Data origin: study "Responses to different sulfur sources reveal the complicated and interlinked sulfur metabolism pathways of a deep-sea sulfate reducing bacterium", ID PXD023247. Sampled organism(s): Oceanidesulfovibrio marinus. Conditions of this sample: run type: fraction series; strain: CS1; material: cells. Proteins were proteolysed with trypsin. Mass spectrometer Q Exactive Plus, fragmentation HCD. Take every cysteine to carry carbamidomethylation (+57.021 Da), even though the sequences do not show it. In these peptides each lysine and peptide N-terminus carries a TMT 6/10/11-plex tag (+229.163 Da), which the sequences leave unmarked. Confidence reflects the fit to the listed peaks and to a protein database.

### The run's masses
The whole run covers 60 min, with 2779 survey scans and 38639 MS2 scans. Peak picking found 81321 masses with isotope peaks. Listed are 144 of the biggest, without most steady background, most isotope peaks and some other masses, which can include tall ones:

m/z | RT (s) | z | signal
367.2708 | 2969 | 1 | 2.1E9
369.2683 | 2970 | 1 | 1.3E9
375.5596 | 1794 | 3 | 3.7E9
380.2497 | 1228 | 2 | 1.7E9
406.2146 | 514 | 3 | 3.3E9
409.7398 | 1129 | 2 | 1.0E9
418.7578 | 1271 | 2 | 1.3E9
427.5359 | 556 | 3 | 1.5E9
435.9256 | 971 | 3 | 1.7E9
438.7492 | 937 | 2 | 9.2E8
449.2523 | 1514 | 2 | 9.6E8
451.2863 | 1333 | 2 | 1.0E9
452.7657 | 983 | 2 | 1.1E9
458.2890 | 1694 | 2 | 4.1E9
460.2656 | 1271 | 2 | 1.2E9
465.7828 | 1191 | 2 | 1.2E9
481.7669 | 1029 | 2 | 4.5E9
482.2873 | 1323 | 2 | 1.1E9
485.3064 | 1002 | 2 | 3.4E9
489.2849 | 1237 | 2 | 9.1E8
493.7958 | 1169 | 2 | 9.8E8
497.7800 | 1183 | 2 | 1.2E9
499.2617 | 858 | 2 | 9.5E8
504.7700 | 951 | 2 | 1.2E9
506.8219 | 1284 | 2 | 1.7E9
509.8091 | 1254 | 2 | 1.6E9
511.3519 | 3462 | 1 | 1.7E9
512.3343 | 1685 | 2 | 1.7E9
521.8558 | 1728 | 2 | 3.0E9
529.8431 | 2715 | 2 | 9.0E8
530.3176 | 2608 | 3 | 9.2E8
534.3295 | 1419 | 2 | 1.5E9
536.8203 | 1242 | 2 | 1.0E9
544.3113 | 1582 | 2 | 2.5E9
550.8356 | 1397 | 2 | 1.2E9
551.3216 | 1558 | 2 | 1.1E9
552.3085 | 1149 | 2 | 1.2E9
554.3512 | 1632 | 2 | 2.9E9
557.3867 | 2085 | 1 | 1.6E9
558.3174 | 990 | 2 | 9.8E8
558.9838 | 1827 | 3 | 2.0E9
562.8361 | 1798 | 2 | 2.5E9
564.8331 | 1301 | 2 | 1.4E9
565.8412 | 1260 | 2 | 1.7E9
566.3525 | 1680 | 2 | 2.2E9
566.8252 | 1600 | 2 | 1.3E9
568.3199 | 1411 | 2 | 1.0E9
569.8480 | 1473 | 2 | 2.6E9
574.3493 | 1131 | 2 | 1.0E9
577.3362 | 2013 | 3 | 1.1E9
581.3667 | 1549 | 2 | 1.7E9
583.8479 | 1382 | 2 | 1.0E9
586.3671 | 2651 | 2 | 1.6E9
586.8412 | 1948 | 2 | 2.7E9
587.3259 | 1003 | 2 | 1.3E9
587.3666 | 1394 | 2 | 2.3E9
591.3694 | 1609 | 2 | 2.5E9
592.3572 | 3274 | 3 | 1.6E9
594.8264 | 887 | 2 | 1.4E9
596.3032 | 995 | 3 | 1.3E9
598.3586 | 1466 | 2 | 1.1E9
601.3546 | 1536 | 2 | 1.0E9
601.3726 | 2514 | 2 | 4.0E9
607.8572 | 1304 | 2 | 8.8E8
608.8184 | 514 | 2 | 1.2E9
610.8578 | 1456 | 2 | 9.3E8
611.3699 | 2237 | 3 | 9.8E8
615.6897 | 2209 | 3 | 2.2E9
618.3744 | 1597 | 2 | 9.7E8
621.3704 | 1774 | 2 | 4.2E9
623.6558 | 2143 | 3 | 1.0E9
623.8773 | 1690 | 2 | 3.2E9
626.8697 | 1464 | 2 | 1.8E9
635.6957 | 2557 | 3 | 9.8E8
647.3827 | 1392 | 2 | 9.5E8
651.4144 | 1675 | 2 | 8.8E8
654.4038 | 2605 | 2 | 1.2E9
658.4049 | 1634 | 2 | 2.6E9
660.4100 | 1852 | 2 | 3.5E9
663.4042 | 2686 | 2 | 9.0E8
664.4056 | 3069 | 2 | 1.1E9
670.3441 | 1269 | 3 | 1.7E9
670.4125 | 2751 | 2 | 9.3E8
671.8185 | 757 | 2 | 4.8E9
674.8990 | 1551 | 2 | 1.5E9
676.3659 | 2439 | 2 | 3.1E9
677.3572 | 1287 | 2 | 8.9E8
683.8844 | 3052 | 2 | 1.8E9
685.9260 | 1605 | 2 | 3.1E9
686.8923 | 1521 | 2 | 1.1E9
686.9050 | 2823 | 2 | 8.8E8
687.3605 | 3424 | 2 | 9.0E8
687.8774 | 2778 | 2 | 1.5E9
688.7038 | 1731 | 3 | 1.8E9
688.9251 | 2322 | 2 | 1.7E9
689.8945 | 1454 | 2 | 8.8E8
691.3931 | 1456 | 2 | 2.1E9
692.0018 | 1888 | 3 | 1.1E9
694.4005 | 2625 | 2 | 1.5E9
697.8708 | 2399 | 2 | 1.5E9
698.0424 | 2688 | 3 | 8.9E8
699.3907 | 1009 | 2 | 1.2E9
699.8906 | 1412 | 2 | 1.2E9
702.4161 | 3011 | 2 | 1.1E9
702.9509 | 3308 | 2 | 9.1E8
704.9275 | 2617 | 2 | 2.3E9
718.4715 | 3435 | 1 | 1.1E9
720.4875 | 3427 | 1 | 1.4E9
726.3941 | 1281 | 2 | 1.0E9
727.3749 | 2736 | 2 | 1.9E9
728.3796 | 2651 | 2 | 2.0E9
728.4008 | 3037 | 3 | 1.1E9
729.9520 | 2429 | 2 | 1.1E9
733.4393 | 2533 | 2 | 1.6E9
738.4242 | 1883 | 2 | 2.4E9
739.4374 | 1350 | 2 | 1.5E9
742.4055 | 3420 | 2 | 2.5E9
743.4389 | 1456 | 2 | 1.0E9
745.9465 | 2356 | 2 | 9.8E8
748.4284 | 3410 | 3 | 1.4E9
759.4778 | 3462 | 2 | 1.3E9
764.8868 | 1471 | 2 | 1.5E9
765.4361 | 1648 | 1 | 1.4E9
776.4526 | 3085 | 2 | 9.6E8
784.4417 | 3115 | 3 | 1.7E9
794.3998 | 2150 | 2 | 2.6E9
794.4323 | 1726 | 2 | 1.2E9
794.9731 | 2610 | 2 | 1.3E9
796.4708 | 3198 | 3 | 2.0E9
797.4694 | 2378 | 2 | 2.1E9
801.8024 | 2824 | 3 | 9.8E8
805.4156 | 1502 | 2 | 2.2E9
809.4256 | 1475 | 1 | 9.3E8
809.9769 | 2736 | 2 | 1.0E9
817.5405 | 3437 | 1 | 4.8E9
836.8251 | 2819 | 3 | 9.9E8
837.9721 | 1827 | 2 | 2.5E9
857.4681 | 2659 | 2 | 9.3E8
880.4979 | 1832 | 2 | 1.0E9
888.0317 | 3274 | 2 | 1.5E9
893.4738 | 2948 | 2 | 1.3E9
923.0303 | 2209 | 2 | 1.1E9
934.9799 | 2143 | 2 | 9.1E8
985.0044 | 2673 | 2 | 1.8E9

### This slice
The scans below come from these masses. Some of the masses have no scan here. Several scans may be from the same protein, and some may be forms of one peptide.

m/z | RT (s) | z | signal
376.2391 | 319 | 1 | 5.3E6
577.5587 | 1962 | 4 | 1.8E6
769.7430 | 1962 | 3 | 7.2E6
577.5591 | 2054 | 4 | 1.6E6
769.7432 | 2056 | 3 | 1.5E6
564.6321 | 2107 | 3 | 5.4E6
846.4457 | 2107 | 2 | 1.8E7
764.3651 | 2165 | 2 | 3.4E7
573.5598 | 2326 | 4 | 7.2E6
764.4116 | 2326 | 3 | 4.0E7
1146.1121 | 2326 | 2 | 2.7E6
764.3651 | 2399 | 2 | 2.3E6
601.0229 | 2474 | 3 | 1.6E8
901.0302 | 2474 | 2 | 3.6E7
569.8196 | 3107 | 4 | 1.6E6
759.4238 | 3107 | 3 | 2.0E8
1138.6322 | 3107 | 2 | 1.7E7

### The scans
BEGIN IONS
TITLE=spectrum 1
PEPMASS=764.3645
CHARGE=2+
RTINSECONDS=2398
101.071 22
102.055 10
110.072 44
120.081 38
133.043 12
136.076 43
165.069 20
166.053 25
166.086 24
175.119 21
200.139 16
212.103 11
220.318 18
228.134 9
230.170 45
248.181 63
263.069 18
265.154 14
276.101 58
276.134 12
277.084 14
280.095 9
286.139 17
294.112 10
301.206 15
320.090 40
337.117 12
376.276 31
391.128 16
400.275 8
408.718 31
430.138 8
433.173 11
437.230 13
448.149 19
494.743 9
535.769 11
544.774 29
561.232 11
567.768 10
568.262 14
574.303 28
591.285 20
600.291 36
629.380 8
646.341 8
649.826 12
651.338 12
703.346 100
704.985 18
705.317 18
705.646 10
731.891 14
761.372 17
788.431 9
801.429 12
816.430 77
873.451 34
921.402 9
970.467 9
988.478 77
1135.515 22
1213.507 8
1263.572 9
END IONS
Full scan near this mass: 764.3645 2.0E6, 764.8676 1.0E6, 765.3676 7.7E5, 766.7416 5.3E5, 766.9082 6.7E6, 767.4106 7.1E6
Likeliest peptide: ASGEELGDM[Oxidation]QVF
Assignment confidence: 0.99
Matched peaks: 166.09 = y(1) | 265.15 = y(2) | 301.21 = b(1) | 574.30 = b(4) | 703.35 = b(5) | 816.43 = b(6) | 873.45 = b(7) | 988.48 = b(8) | 1135.52 = b(9) | 1263.57 = b(10) | 970.47 = b(8)-H2O | 788.43 = a(6) | 286.14 = int LGD | 320.09 = int GDM[Oxidation] | 391.13 = int DM[Oxidation]Q | 433.17 = int LGDM[Oxidation] | 448.15 = int GDM[Oxidation]Q | 101.07 = imm Q | 102.06 = imm E | 120.08 = imm F | 230.17 = whole tag

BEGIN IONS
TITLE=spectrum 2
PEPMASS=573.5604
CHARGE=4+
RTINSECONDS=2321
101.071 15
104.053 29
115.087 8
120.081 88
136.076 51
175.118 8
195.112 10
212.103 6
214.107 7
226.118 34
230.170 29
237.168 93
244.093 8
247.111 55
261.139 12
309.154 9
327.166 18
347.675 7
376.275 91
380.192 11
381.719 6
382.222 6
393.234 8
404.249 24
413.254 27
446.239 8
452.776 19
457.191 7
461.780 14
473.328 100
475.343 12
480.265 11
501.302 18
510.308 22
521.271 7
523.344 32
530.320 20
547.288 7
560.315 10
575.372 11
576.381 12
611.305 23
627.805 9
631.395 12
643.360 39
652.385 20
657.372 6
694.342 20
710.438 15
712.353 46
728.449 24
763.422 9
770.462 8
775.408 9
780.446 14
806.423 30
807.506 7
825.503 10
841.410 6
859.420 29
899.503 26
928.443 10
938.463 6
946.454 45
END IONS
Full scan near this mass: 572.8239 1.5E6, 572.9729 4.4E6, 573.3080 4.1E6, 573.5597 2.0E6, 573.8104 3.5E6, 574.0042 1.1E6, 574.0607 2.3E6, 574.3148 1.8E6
Likeliest peptide: YSMTFSPQTPPPPGTPK
Assignment confidence: 0.99
Matched peaks: 376.28 = y(1) | 473.33 = y(2) | 237.17 = y(2)++ | 631.40 = y(4) | 728.45 = y(5) | 825.50 = y(6) | 413.25 = y(6)++ | 461.78 = y(7)++ | 510.31 = y(8)++ | 393.23 = b(1) | 480.27 = b(2) | 611.31 = b(3) | 712.35 = b(4) | 859.42 = b(5) | 946.45 = b(6) | 710.44 = y(5)-H2O | 404.25 = y(6)-H2O++ | 452.78 = y(7)-H2O++ | 501.30 = y(8)-H2O++ | 694.34 = b(4)-H2O | 841.41 = b(5)-H2O | 928.44 = b(6)-H2O | 195.11 = int PP | 226.12 = int PQ | 309.15 = int PQT-H2O | 327.17 = int PQT | 446.24 = int PPPPG | 521.27 = int PQTPP | 547.29 = int PPPPGT | 101.07 = imm Q | 104.05 = imm M | 120.08 = imm F | 136.08 = imm Y | 230.17 = whole tag
Further peaks fit a co-eluting peptide: EVGQYMQEFK, 3+, precursor 572.97. Ions: 523.34 = y(2) | 643.36 = b(4) | 652.39 = y(3) | 780.45 = y(4) | 806.42 = b(5)

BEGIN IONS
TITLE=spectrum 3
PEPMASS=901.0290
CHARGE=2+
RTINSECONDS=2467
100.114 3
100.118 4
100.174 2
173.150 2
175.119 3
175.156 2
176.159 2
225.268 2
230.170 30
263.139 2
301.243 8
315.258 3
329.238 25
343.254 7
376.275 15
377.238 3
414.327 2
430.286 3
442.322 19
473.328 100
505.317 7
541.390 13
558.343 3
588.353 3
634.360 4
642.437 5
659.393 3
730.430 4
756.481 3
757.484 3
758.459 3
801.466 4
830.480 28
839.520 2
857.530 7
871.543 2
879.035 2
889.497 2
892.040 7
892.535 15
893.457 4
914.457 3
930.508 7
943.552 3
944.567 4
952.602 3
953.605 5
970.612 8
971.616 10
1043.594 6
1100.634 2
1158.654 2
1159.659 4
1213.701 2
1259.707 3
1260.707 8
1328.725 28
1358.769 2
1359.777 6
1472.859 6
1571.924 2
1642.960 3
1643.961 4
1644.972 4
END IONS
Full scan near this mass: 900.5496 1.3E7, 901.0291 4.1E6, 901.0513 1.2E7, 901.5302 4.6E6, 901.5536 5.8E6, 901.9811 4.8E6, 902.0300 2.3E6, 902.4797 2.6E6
Likeliest peptide: LSQTAAEIGLDPK
Assignment confidence: 0.99
Matched peaks: 376.28 = y(1) | 473.33 = y(2) | 588.35 = y(3) | 758.46 = y(5) | 871.54 = y(6) | 343.25 = b(1) | 430.29 = b(2) | 558.34 = b(3) | 659.39 = b(4) | 730.43 = b(5) | 801.47 = b(6) | 930.51 = b(7) | 1043.59 = b(8) | 1213.70 = b(10) | 1328.73 = b(11) | 315.26 = a(1) | 230.17 = whole tag

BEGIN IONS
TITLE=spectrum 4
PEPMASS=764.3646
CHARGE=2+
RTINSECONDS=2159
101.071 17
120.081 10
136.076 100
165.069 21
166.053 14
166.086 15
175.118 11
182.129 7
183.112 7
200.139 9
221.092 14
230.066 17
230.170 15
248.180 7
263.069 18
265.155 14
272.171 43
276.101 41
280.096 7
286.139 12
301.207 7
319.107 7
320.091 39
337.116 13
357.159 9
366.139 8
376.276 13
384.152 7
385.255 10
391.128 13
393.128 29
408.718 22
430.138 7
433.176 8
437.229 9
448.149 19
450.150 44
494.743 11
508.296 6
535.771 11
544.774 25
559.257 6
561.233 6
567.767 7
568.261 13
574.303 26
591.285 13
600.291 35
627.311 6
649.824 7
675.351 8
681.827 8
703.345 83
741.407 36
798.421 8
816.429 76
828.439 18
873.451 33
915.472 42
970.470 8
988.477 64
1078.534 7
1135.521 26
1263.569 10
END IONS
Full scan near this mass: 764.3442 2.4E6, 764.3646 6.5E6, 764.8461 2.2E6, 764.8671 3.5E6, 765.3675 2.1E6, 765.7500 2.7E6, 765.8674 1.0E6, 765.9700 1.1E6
The same precursor as scan 1, but 4 min earlier. Recurring here: that scan's b(5), b(6), b(7), b(8), b(9), b(10), y(1) and y(2).
Likeliest peptide: ASGEELGDM[Oxidation]QVF
Assignment confidence: 0.99
Matched peaks: 166.09 = y(1) | 265.16 = y(2) | 301.21 = b(1) | 574.30 = b(4) | 703.35 = b(5) | 816.43 = b(6) | 873.45 = b(7) | 988.48 = b(8) | 1135.52 = b(9) | 1263.57 = b(10) | 798.42 = b(6)-H2O | 970.47 = b(8)-H2O | 675.35 = a(5) | 286.14 = int LGD | 320.09 = int GDM[Oxidation] | 391.13 = int DM[Oxidation]Q | 433.18 = int LGDM[Oxidation] | 448.15 = int GDM[Oxidation]Q | 101.07 = imm Q | 120.08 = imm F | 230.17 = whole tag

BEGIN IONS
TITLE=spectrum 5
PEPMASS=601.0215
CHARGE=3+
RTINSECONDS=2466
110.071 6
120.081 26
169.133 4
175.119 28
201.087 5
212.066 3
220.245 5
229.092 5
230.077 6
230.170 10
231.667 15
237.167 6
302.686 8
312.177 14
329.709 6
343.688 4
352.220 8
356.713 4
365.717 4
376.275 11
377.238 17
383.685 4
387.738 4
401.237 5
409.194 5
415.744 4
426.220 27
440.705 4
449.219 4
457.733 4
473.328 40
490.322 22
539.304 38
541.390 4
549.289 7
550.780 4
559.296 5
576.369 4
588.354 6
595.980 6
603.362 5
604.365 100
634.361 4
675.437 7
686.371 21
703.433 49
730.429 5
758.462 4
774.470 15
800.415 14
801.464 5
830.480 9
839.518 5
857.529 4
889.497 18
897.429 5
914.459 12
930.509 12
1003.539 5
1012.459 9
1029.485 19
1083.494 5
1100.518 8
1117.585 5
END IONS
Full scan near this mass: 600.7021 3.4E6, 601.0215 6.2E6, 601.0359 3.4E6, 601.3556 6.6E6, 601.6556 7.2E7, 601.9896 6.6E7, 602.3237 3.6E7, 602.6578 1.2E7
Same neutral mass as scan 3, in a different charge state and at about the same time. Shared peaks include scan 3's b(5), b(6), b(7), y(1), y(2), y(3) and y(5).
Likeliest peptide: LSQTAAEIGLDPK
Assignment confidence: 0.90
Matched peaks: 376.28 = y(1) | 473.33 = y(2) | 237.17 = y(2)++ | 588.35 = y(3) | 758.46 = y(5) | 730.43 = b(5) | 801.46 = b(6) | 930.51 = b(7) | 230.17 = whole tag
Further peaks fit a co-eluting peptide: VIVTNTIPVEEK, 3+, precursor 600.70. Ions: 541.39 = b(3) | 634.36 = y(3) | 830.48 = y(5) | 857.53 = b(6)

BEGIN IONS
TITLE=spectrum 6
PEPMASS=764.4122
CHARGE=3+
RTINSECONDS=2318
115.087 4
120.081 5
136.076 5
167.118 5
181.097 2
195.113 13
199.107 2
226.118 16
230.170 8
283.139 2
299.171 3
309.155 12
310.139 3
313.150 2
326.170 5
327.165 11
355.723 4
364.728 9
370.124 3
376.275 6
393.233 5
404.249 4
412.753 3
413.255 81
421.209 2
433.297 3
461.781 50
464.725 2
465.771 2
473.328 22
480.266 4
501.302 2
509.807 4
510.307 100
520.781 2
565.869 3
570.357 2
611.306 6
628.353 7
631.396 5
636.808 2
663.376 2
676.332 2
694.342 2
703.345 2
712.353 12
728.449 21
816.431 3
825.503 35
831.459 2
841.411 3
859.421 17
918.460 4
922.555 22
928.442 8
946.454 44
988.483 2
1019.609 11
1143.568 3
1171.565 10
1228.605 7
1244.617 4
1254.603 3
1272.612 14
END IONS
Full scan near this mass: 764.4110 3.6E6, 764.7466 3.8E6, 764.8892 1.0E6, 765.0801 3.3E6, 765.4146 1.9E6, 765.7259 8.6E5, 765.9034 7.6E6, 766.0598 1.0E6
The same neutral mass as scan 2, in a different charge state and at about the same time. Recurring here: that scan's y(1), y(2), y(4), y(5), y(6), y(6)++, y(7)++ and y(8)++.
Likeliest peptide: YSMTFSPQTPPPPGTPK
Assignment confidence: 0.99
Matched peaks: 376.28 = y(1) | 473.33 = y(2) | 631.40 = y(4) | 728.45 = y(5) | 364.73 = y(5)++ | 825.50 = y(6) | 413.26 = y(6)++ | 922.56 = y(7) | 461.78 = y(7)++ | 1019.61 = y(8) | 510.31 = y(8)++ | 393.23 = b(1) | 480.27 = b(2) | 611.31 = b(3) | 712.35 = b(4) | 859.42 = b(5) | 946.45 = b(6) | 1171.57 = b(8) | 1272.61 = b(9) | 355.72 = y(5)-H2O++ | 404.25 = y(6)-H2O++ | 501.30 = y(8)-H2O++ | 694.34 = b(4)-H2O | 841.41 = b(5)-H2O | 928.44 = b(6)-H2O | 1254.60 = b(9)-H2O | 918.46 = a(6) | 1143.57 = a(8) | 1244.62 = a(9) | 167.12 = int PP-CO | 181.10 = int TP-H2O | 195.11 = int PP | 199.11 = int TP | 226.12 = int PQ | 309.16 = int PQT-H2O | 313.15 = int SPQ | 327.17 = int PQT | 120.08 = imm F | 136.08 = imm Y | 230.17 = whole tag

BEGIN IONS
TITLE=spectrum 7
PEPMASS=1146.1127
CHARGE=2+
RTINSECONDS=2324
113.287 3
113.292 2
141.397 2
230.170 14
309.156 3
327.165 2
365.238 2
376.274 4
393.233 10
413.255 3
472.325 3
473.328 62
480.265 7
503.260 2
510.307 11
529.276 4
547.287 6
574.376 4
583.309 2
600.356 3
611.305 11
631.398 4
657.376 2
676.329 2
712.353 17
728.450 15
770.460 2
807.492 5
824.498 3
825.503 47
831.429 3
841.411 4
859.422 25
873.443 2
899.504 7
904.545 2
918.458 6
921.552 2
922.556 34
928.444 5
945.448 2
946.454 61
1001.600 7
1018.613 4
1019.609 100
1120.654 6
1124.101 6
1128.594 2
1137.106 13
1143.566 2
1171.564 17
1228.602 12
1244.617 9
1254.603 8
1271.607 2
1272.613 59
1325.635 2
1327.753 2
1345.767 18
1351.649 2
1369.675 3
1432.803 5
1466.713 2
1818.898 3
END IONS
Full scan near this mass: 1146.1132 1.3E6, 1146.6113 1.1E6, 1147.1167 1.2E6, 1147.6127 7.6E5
The same neutral mass as scan 2, at another charge and at about the same time. Shared peaks include scan 2's b(5), b(6), y(1), y(2), y(4), y(5), y(6) and y(8)++.
Likeliest peptide: YSMTFSPQTPPPPGTPK
Assignment confidence: 0.99
Matched peaks: 376.27 = y(1) | 473.33 = y(2) | 574.38 = y(3) | 631.40 = y(4) | 728.45 = y(5) | 825.50 = y(6) | 922.56 = y(7) | 1019.61 = y(8) | 510.31 = y(8)++ | 1120.65 = y(9) | 1345.77 = y(11) | 1432.80 = y(12) | 393.23 = b(1) | 480.27 = b(2) | 611.31 = b(3) | 712.35 = b(4) | 859.42 = b(5) | 946.45 = b(6) | 1171.56 = b(8) | 1272.61 = b(9) | 1369.68 = b(10) | 1466.71 = b(11) | 1818.90 = b(15) | 807.49 = y(6)-H2O | 904.55 = y(7)-H2O | 1001.60 = y(8)-H2O | 1327.75 = y(11)-H2O | 841.41 = b(5)-H2O | 928.44 = b(6)-H2O | 1254.60 = b(9)-H2O | 1351.65 = b(10)-H2O | 365.24 = a(1) | 583.31 = a(3) | 831.43 = a(5) | 918.46 = a(6) | 1143.57 = a(8) | 1244.62 = a(9) | 1137.11 = p-H2O++ | 309.16 = int PQT-H2O | 327.17 = int PQT | 547.29 = int PPPPGT | 230.17 = whole tag

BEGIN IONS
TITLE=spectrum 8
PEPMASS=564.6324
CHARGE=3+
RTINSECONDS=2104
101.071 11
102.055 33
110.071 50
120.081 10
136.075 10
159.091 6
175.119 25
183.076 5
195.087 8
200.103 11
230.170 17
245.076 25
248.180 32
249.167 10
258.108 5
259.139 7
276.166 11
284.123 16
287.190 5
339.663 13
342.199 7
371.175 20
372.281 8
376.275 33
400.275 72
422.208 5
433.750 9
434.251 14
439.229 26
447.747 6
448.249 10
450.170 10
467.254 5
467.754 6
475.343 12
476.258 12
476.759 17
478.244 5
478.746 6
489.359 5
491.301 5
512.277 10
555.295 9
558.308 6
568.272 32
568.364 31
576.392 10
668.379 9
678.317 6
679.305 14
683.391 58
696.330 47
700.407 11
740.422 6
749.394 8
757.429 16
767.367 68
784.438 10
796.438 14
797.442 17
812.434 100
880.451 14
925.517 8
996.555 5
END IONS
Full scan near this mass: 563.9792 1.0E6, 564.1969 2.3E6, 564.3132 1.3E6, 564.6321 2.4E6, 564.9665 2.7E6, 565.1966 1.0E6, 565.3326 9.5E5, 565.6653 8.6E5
Likeliest peptide: GLPADELAQEYTR
Assignment confidence: 0.99
Matched peaks: 175.12 = y(1) | 276.17 = y(2) | 439.23 = y(3) | 568.27 = y(4) | 696.33 = y(5) | 767.37 = y(6) | 880.45 = y(7) | 287.19 = b(1) | 400.28 = b(2) | 568.36 = b(4) | 683.39 = b(5) | 812.43 = b(6) | 925.52 = b(7) | 996.56 = b(8) | 259.14 = y(2)-NH3 | 678.32 = y(5)-H2O | 679.31 = y(5)-NH3 | 339.66 = y(5)-H2O++ | 372.28 = a(2) | 784.44 = a(6) | 200.10 = int AQ | 245.08 = int DE | 258.11 = int QE | 284.12 = int PAD | 101.07 = imm Q | 102.06 = imm E | 136.08 = imm Y | 230.17 = whole tag

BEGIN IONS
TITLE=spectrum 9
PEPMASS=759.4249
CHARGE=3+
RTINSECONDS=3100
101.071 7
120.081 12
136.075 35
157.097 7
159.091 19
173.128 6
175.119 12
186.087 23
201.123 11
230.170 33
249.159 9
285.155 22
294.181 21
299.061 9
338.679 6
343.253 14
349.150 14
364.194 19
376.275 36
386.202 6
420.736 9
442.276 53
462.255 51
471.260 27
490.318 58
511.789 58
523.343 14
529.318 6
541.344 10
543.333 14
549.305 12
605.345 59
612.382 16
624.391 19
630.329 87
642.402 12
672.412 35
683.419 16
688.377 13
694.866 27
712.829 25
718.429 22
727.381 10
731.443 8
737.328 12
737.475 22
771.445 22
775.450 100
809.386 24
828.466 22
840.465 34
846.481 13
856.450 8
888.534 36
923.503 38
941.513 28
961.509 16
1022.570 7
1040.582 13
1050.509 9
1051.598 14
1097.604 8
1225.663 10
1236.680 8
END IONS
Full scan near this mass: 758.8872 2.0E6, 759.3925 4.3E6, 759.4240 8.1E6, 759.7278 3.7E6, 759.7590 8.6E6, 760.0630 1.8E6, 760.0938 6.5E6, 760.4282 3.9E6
Likeliest peptide: EVGDPLTVGQYLGLDNK
Assignment confidence: 0.99
Matched peaks: 376.28 = y(1) | 490.32 = y(2) | 605.35 = y(3) | 718.43 = y(4) | 775.45 = y(5) | 888.53 = y(6) | 1051.60 = y(7) | 1236.68 = y(9) | 630.33 = b(4) | 727.38 = b(5) | 840.47 = b(6) | 941.51 = b(7) | 1040.58 = b(8) | 1097.60 = b(9) | 1225.66 = b(10) | 923.50 = b(7)-H2O | 1022.57 = b(8)-H2O | 157.10 = int VG | 173.13 = int TV-CO | 186.09 = int GQ | 201.12 = int TV | 285.16 = int VGQ | 349.15 = int GQY | 386.20 = int TVGQ | 101.07 = imm Q | 136.08 = imm Y | 230.17 = whole tag
Further peaks fit a co-eluting peptide: VVDVEGPM[Oxidation]GWDYAAVPLGR, 3+, precursor 759.39. Ions: 175.12 = y(1) | 442.28 = y(4) | 541.34 = y(5) | 543.33 = b(3) | 612.38 = y(6) | 642.40 = b(4) | 683.42 = y(7) | 771.45 = b(5) | 828.47 = b(6) | 846.48 = y(8) | 961.51 = y(9)

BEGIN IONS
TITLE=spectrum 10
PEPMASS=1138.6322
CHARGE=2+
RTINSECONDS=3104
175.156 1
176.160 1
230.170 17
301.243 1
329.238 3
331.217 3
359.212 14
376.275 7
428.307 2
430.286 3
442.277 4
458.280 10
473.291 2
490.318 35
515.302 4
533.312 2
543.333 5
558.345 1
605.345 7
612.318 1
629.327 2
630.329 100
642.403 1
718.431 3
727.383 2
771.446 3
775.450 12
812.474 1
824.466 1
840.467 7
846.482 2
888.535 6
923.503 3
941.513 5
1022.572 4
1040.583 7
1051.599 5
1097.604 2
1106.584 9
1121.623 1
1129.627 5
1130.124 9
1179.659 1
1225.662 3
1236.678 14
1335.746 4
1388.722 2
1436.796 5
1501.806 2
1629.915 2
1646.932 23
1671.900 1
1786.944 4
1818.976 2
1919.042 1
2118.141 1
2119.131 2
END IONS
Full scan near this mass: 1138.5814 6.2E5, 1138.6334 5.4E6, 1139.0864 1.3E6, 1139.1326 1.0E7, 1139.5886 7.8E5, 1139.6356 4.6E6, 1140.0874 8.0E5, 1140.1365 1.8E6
The same neutral mass as scan 9, in a different charge state and at about the same time. Shared peaks include scan 9's y(1), y(2), y(3), y(4), y(5), y(6), y(7) and y(9).
Likeliest peptide: EVGDPLTVGQYLGLDNK
Assignment confidence: 0.99
Matched peaks: 376.28 = y(1) | 490.32 = y(2) | 605.35 = y(3) | 718.43 = y(4) | 775.45 = y(5) | 888.54 = y(6) | 1051.60 = y(7) | 1179.66 = y(8) | 1236.68 = y(9) | 1335.75 = y(10) | 1436.80 = y(11) | 1646.93 = y(13) | 1818.98 = y(15) | 359.21 = b(1) | 458.28 = b(2) | 515.30 = b(3) | 630.33 = b(4) | 727.38 = b(5) | 840.47 = b(6) | 941.51 = b(7) | 1040.58 = b(8) | 1097.60 = b(9) | 1225.66 = b(10) | 1388.72 = b(11) | 1501.81 = b(12) | 1671.90 = b(14) | 1786.94 = b(15) | 473.29 = y(2)-NH3 | 1629.92 = y(13)-NH3 | 612.32 = b(4)-H2O | 923.50 = b(7)-H2O | 1022.57 = b(8)-H2O | 331.22 = a(1) | 430.29 = a(2) | 812.47 = a(6) | 1129.63 = p-H2O++ | 1130.12 = p-NH3++ | 230.17 = whole tag
Further peaks fit a co-eluting peptide: VVDVEGPM[Oxidation]GWDYAAVPLGR, 2+, precursor 1138.59. Ions: 428.31 = b(2) | 442.28 = y(4) | 543.33 = b(3) | 642.40 = b(4) | 771.45 = b(5) | 846.48 = y(8)

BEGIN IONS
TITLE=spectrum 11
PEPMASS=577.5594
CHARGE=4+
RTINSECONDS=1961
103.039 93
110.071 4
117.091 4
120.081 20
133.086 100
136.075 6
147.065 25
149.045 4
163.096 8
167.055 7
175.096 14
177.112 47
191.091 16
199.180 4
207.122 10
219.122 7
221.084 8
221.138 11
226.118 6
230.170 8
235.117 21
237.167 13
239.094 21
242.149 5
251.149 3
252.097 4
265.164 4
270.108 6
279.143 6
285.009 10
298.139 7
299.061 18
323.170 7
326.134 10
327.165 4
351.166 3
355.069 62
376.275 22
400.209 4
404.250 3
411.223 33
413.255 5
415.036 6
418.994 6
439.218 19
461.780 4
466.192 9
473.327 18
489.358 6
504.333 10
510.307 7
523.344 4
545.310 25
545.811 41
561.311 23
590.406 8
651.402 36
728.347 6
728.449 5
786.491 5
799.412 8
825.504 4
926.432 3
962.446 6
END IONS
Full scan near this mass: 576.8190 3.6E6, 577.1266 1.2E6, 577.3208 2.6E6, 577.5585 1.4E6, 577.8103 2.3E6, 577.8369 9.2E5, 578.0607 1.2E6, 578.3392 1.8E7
Relative to scan 6, this peptide measures about 15.99 Da heavier. Shared peaks include that scan's y(1), y(2), y(5), y(6), y(6)++, y(7)++ and y(8)++. Moved by the same mass: scan 6's b(4) to 728.35, b(6) to 962.45.
Likeliest peptide: YSM[Oxidation]TFSPQTPPPPGTPK
Assignment confidence: 0.90
Matched peaks: 376.28 = y(1) | 473.33 = y(2) | 237.17 = y(2)++ | 728.45 = y(5) | 825.50 = y(6) | 413.26 = y(6)++ | 461.78 = y(7)++ | 510.31 = y(8)++ | 728.35 = b(4) | 962.45 = b(6) | 404.25 = y(6)-H2O++ | 120.08 = imm F | 136.08 = imm Y | 230.17 = whole tag

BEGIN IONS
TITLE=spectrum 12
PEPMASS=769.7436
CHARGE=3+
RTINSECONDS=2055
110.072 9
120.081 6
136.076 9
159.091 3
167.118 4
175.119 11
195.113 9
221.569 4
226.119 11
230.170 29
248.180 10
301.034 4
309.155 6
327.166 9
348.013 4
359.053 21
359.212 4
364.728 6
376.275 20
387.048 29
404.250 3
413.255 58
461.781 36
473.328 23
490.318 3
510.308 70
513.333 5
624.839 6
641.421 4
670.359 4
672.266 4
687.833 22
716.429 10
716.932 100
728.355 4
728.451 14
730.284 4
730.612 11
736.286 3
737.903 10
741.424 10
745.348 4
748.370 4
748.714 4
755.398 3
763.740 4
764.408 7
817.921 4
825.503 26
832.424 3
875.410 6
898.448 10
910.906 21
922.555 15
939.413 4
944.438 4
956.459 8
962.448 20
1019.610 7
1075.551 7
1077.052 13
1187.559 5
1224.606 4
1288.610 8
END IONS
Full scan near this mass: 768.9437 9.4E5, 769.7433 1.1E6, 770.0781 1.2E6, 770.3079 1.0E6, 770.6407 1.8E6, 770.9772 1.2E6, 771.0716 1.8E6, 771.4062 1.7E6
The same neutral mass as scan 11, in a different charge state, but 2 min later. Recurring here: scan 11's b(6), y(1), y(2), y(5), y(6), y(6)++, y(7)++ and y(8)++.
Likeliest peptide: YSM[Oxidation]TFSPQTPPPPGTPK
Assignment confidence: 0.99
Matched peaks: 376.28 = y(1) | 473.33 = y(2) | 728.45 = y(5) | 364.73 = y(5)++ | 825.50 = y(6) | 413.26 = y(6)++ | 922.56 = y(7) | 461.78 = y(7)++ | 1019.61 = y(8) | 510.31 = y(8)++ | 728.36 = b(4) | 875.41 = b(5) | 962.45 = b(6) | 1187.56 = b(8) | 1288.61 = b(9) | 404.25 = y(6)-H2O++ | 898.45 = b(6)-CH4SO | 944.44 = b(6)-H2O | 1224.61 = b(9)-CH4SO | 763.74 = p-H2O+++ | 167.12 = int PP-CO | 195.11 = int PP | 226.12 = int PQ | 309.16 = int PQT-H2O | 327.17 = int PQT | 120.08 = imm F | 136.08 = imm Y | 230.17 = whole tag

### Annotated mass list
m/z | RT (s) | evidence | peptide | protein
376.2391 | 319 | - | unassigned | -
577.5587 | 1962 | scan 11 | YSM[Oxidation]TFSPQTPPPPGTPK | Glutamate synthase (A0A6P1ZLE9)
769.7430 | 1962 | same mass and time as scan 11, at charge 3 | YSM[Oxidation]TFSPQTPPPPGTPK | Glutamate synthase (A0A6P1ZLE9)
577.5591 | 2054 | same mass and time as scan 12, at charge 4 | YSM[Oxidation]TFSPQTPPPPGTPK | Glutamate synthase (A0A6P1ZLE9)
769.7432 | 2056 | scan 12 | YSM[Oxidation]TFSPQTPPPPGTPK | Glutamate synthase (A0A6P1ZLE9)
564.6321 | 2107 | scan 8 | GLPADELAQEYTR | Glutamate synthase (A0A6P1ZLE9)
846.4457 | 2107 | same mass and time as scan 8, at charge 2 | GLPADELAQEYTR | Glutamate synthase (A0A6P1ZLE9)
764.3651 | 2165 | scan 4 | ASGEELGDM[Oxidation]QVF | Glutamate synthase (A0A6P1ZLE9)
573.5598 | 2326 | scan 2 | YSMTFSPQTPPPPGTPK | Glutamate synthase (A0A6P1ZLE9)
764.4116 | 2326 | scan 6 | YSMTFSPQTPPPPGTPK | Glutamate synthase (A0A6P1ZLE9)
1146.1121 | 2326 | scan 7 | YSMTFSPQTPPPPGTPK | Glutamate synthase (A0A6P1ZLE9)
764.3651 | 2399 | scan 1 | ASGEELGDM[Oxidation]QVF | Glutamate synthase (A0A6P1ZLE9)
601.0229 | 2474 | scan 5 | LSQTAAEIGLDPK | Glutamate synthase (A0A6P1ZLE9)
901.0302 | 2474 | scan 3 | LSQTAAEIGLDPK | Glutamate synthase (A0A6P1ZLE9)
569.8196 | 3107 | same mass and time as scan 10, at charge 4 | EVGDPLTVGQYLGLDNK | Glutamate synthase (A0A6P1ZLE9)
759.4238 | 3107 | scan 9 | EVGDPLTVGQYLGLDNK | Glutamate synthase (A0A6P1ZLE9)
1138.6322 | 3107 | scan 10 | EVGDPLTVGQYLGLDNK | Glutamate synthase (A0A6P1ZLE9)

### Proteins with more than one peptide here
- Scans 1, 2, 3, 4, 5, 6, 7, 8, 9, 10, 11 and 12: 5 peptides of Glutamate synthase (DQK91_01375, A0A6P1ZLE9). These scans cover residues 66-95, 112-124, 131-142 and 153-169 of its 376 residues.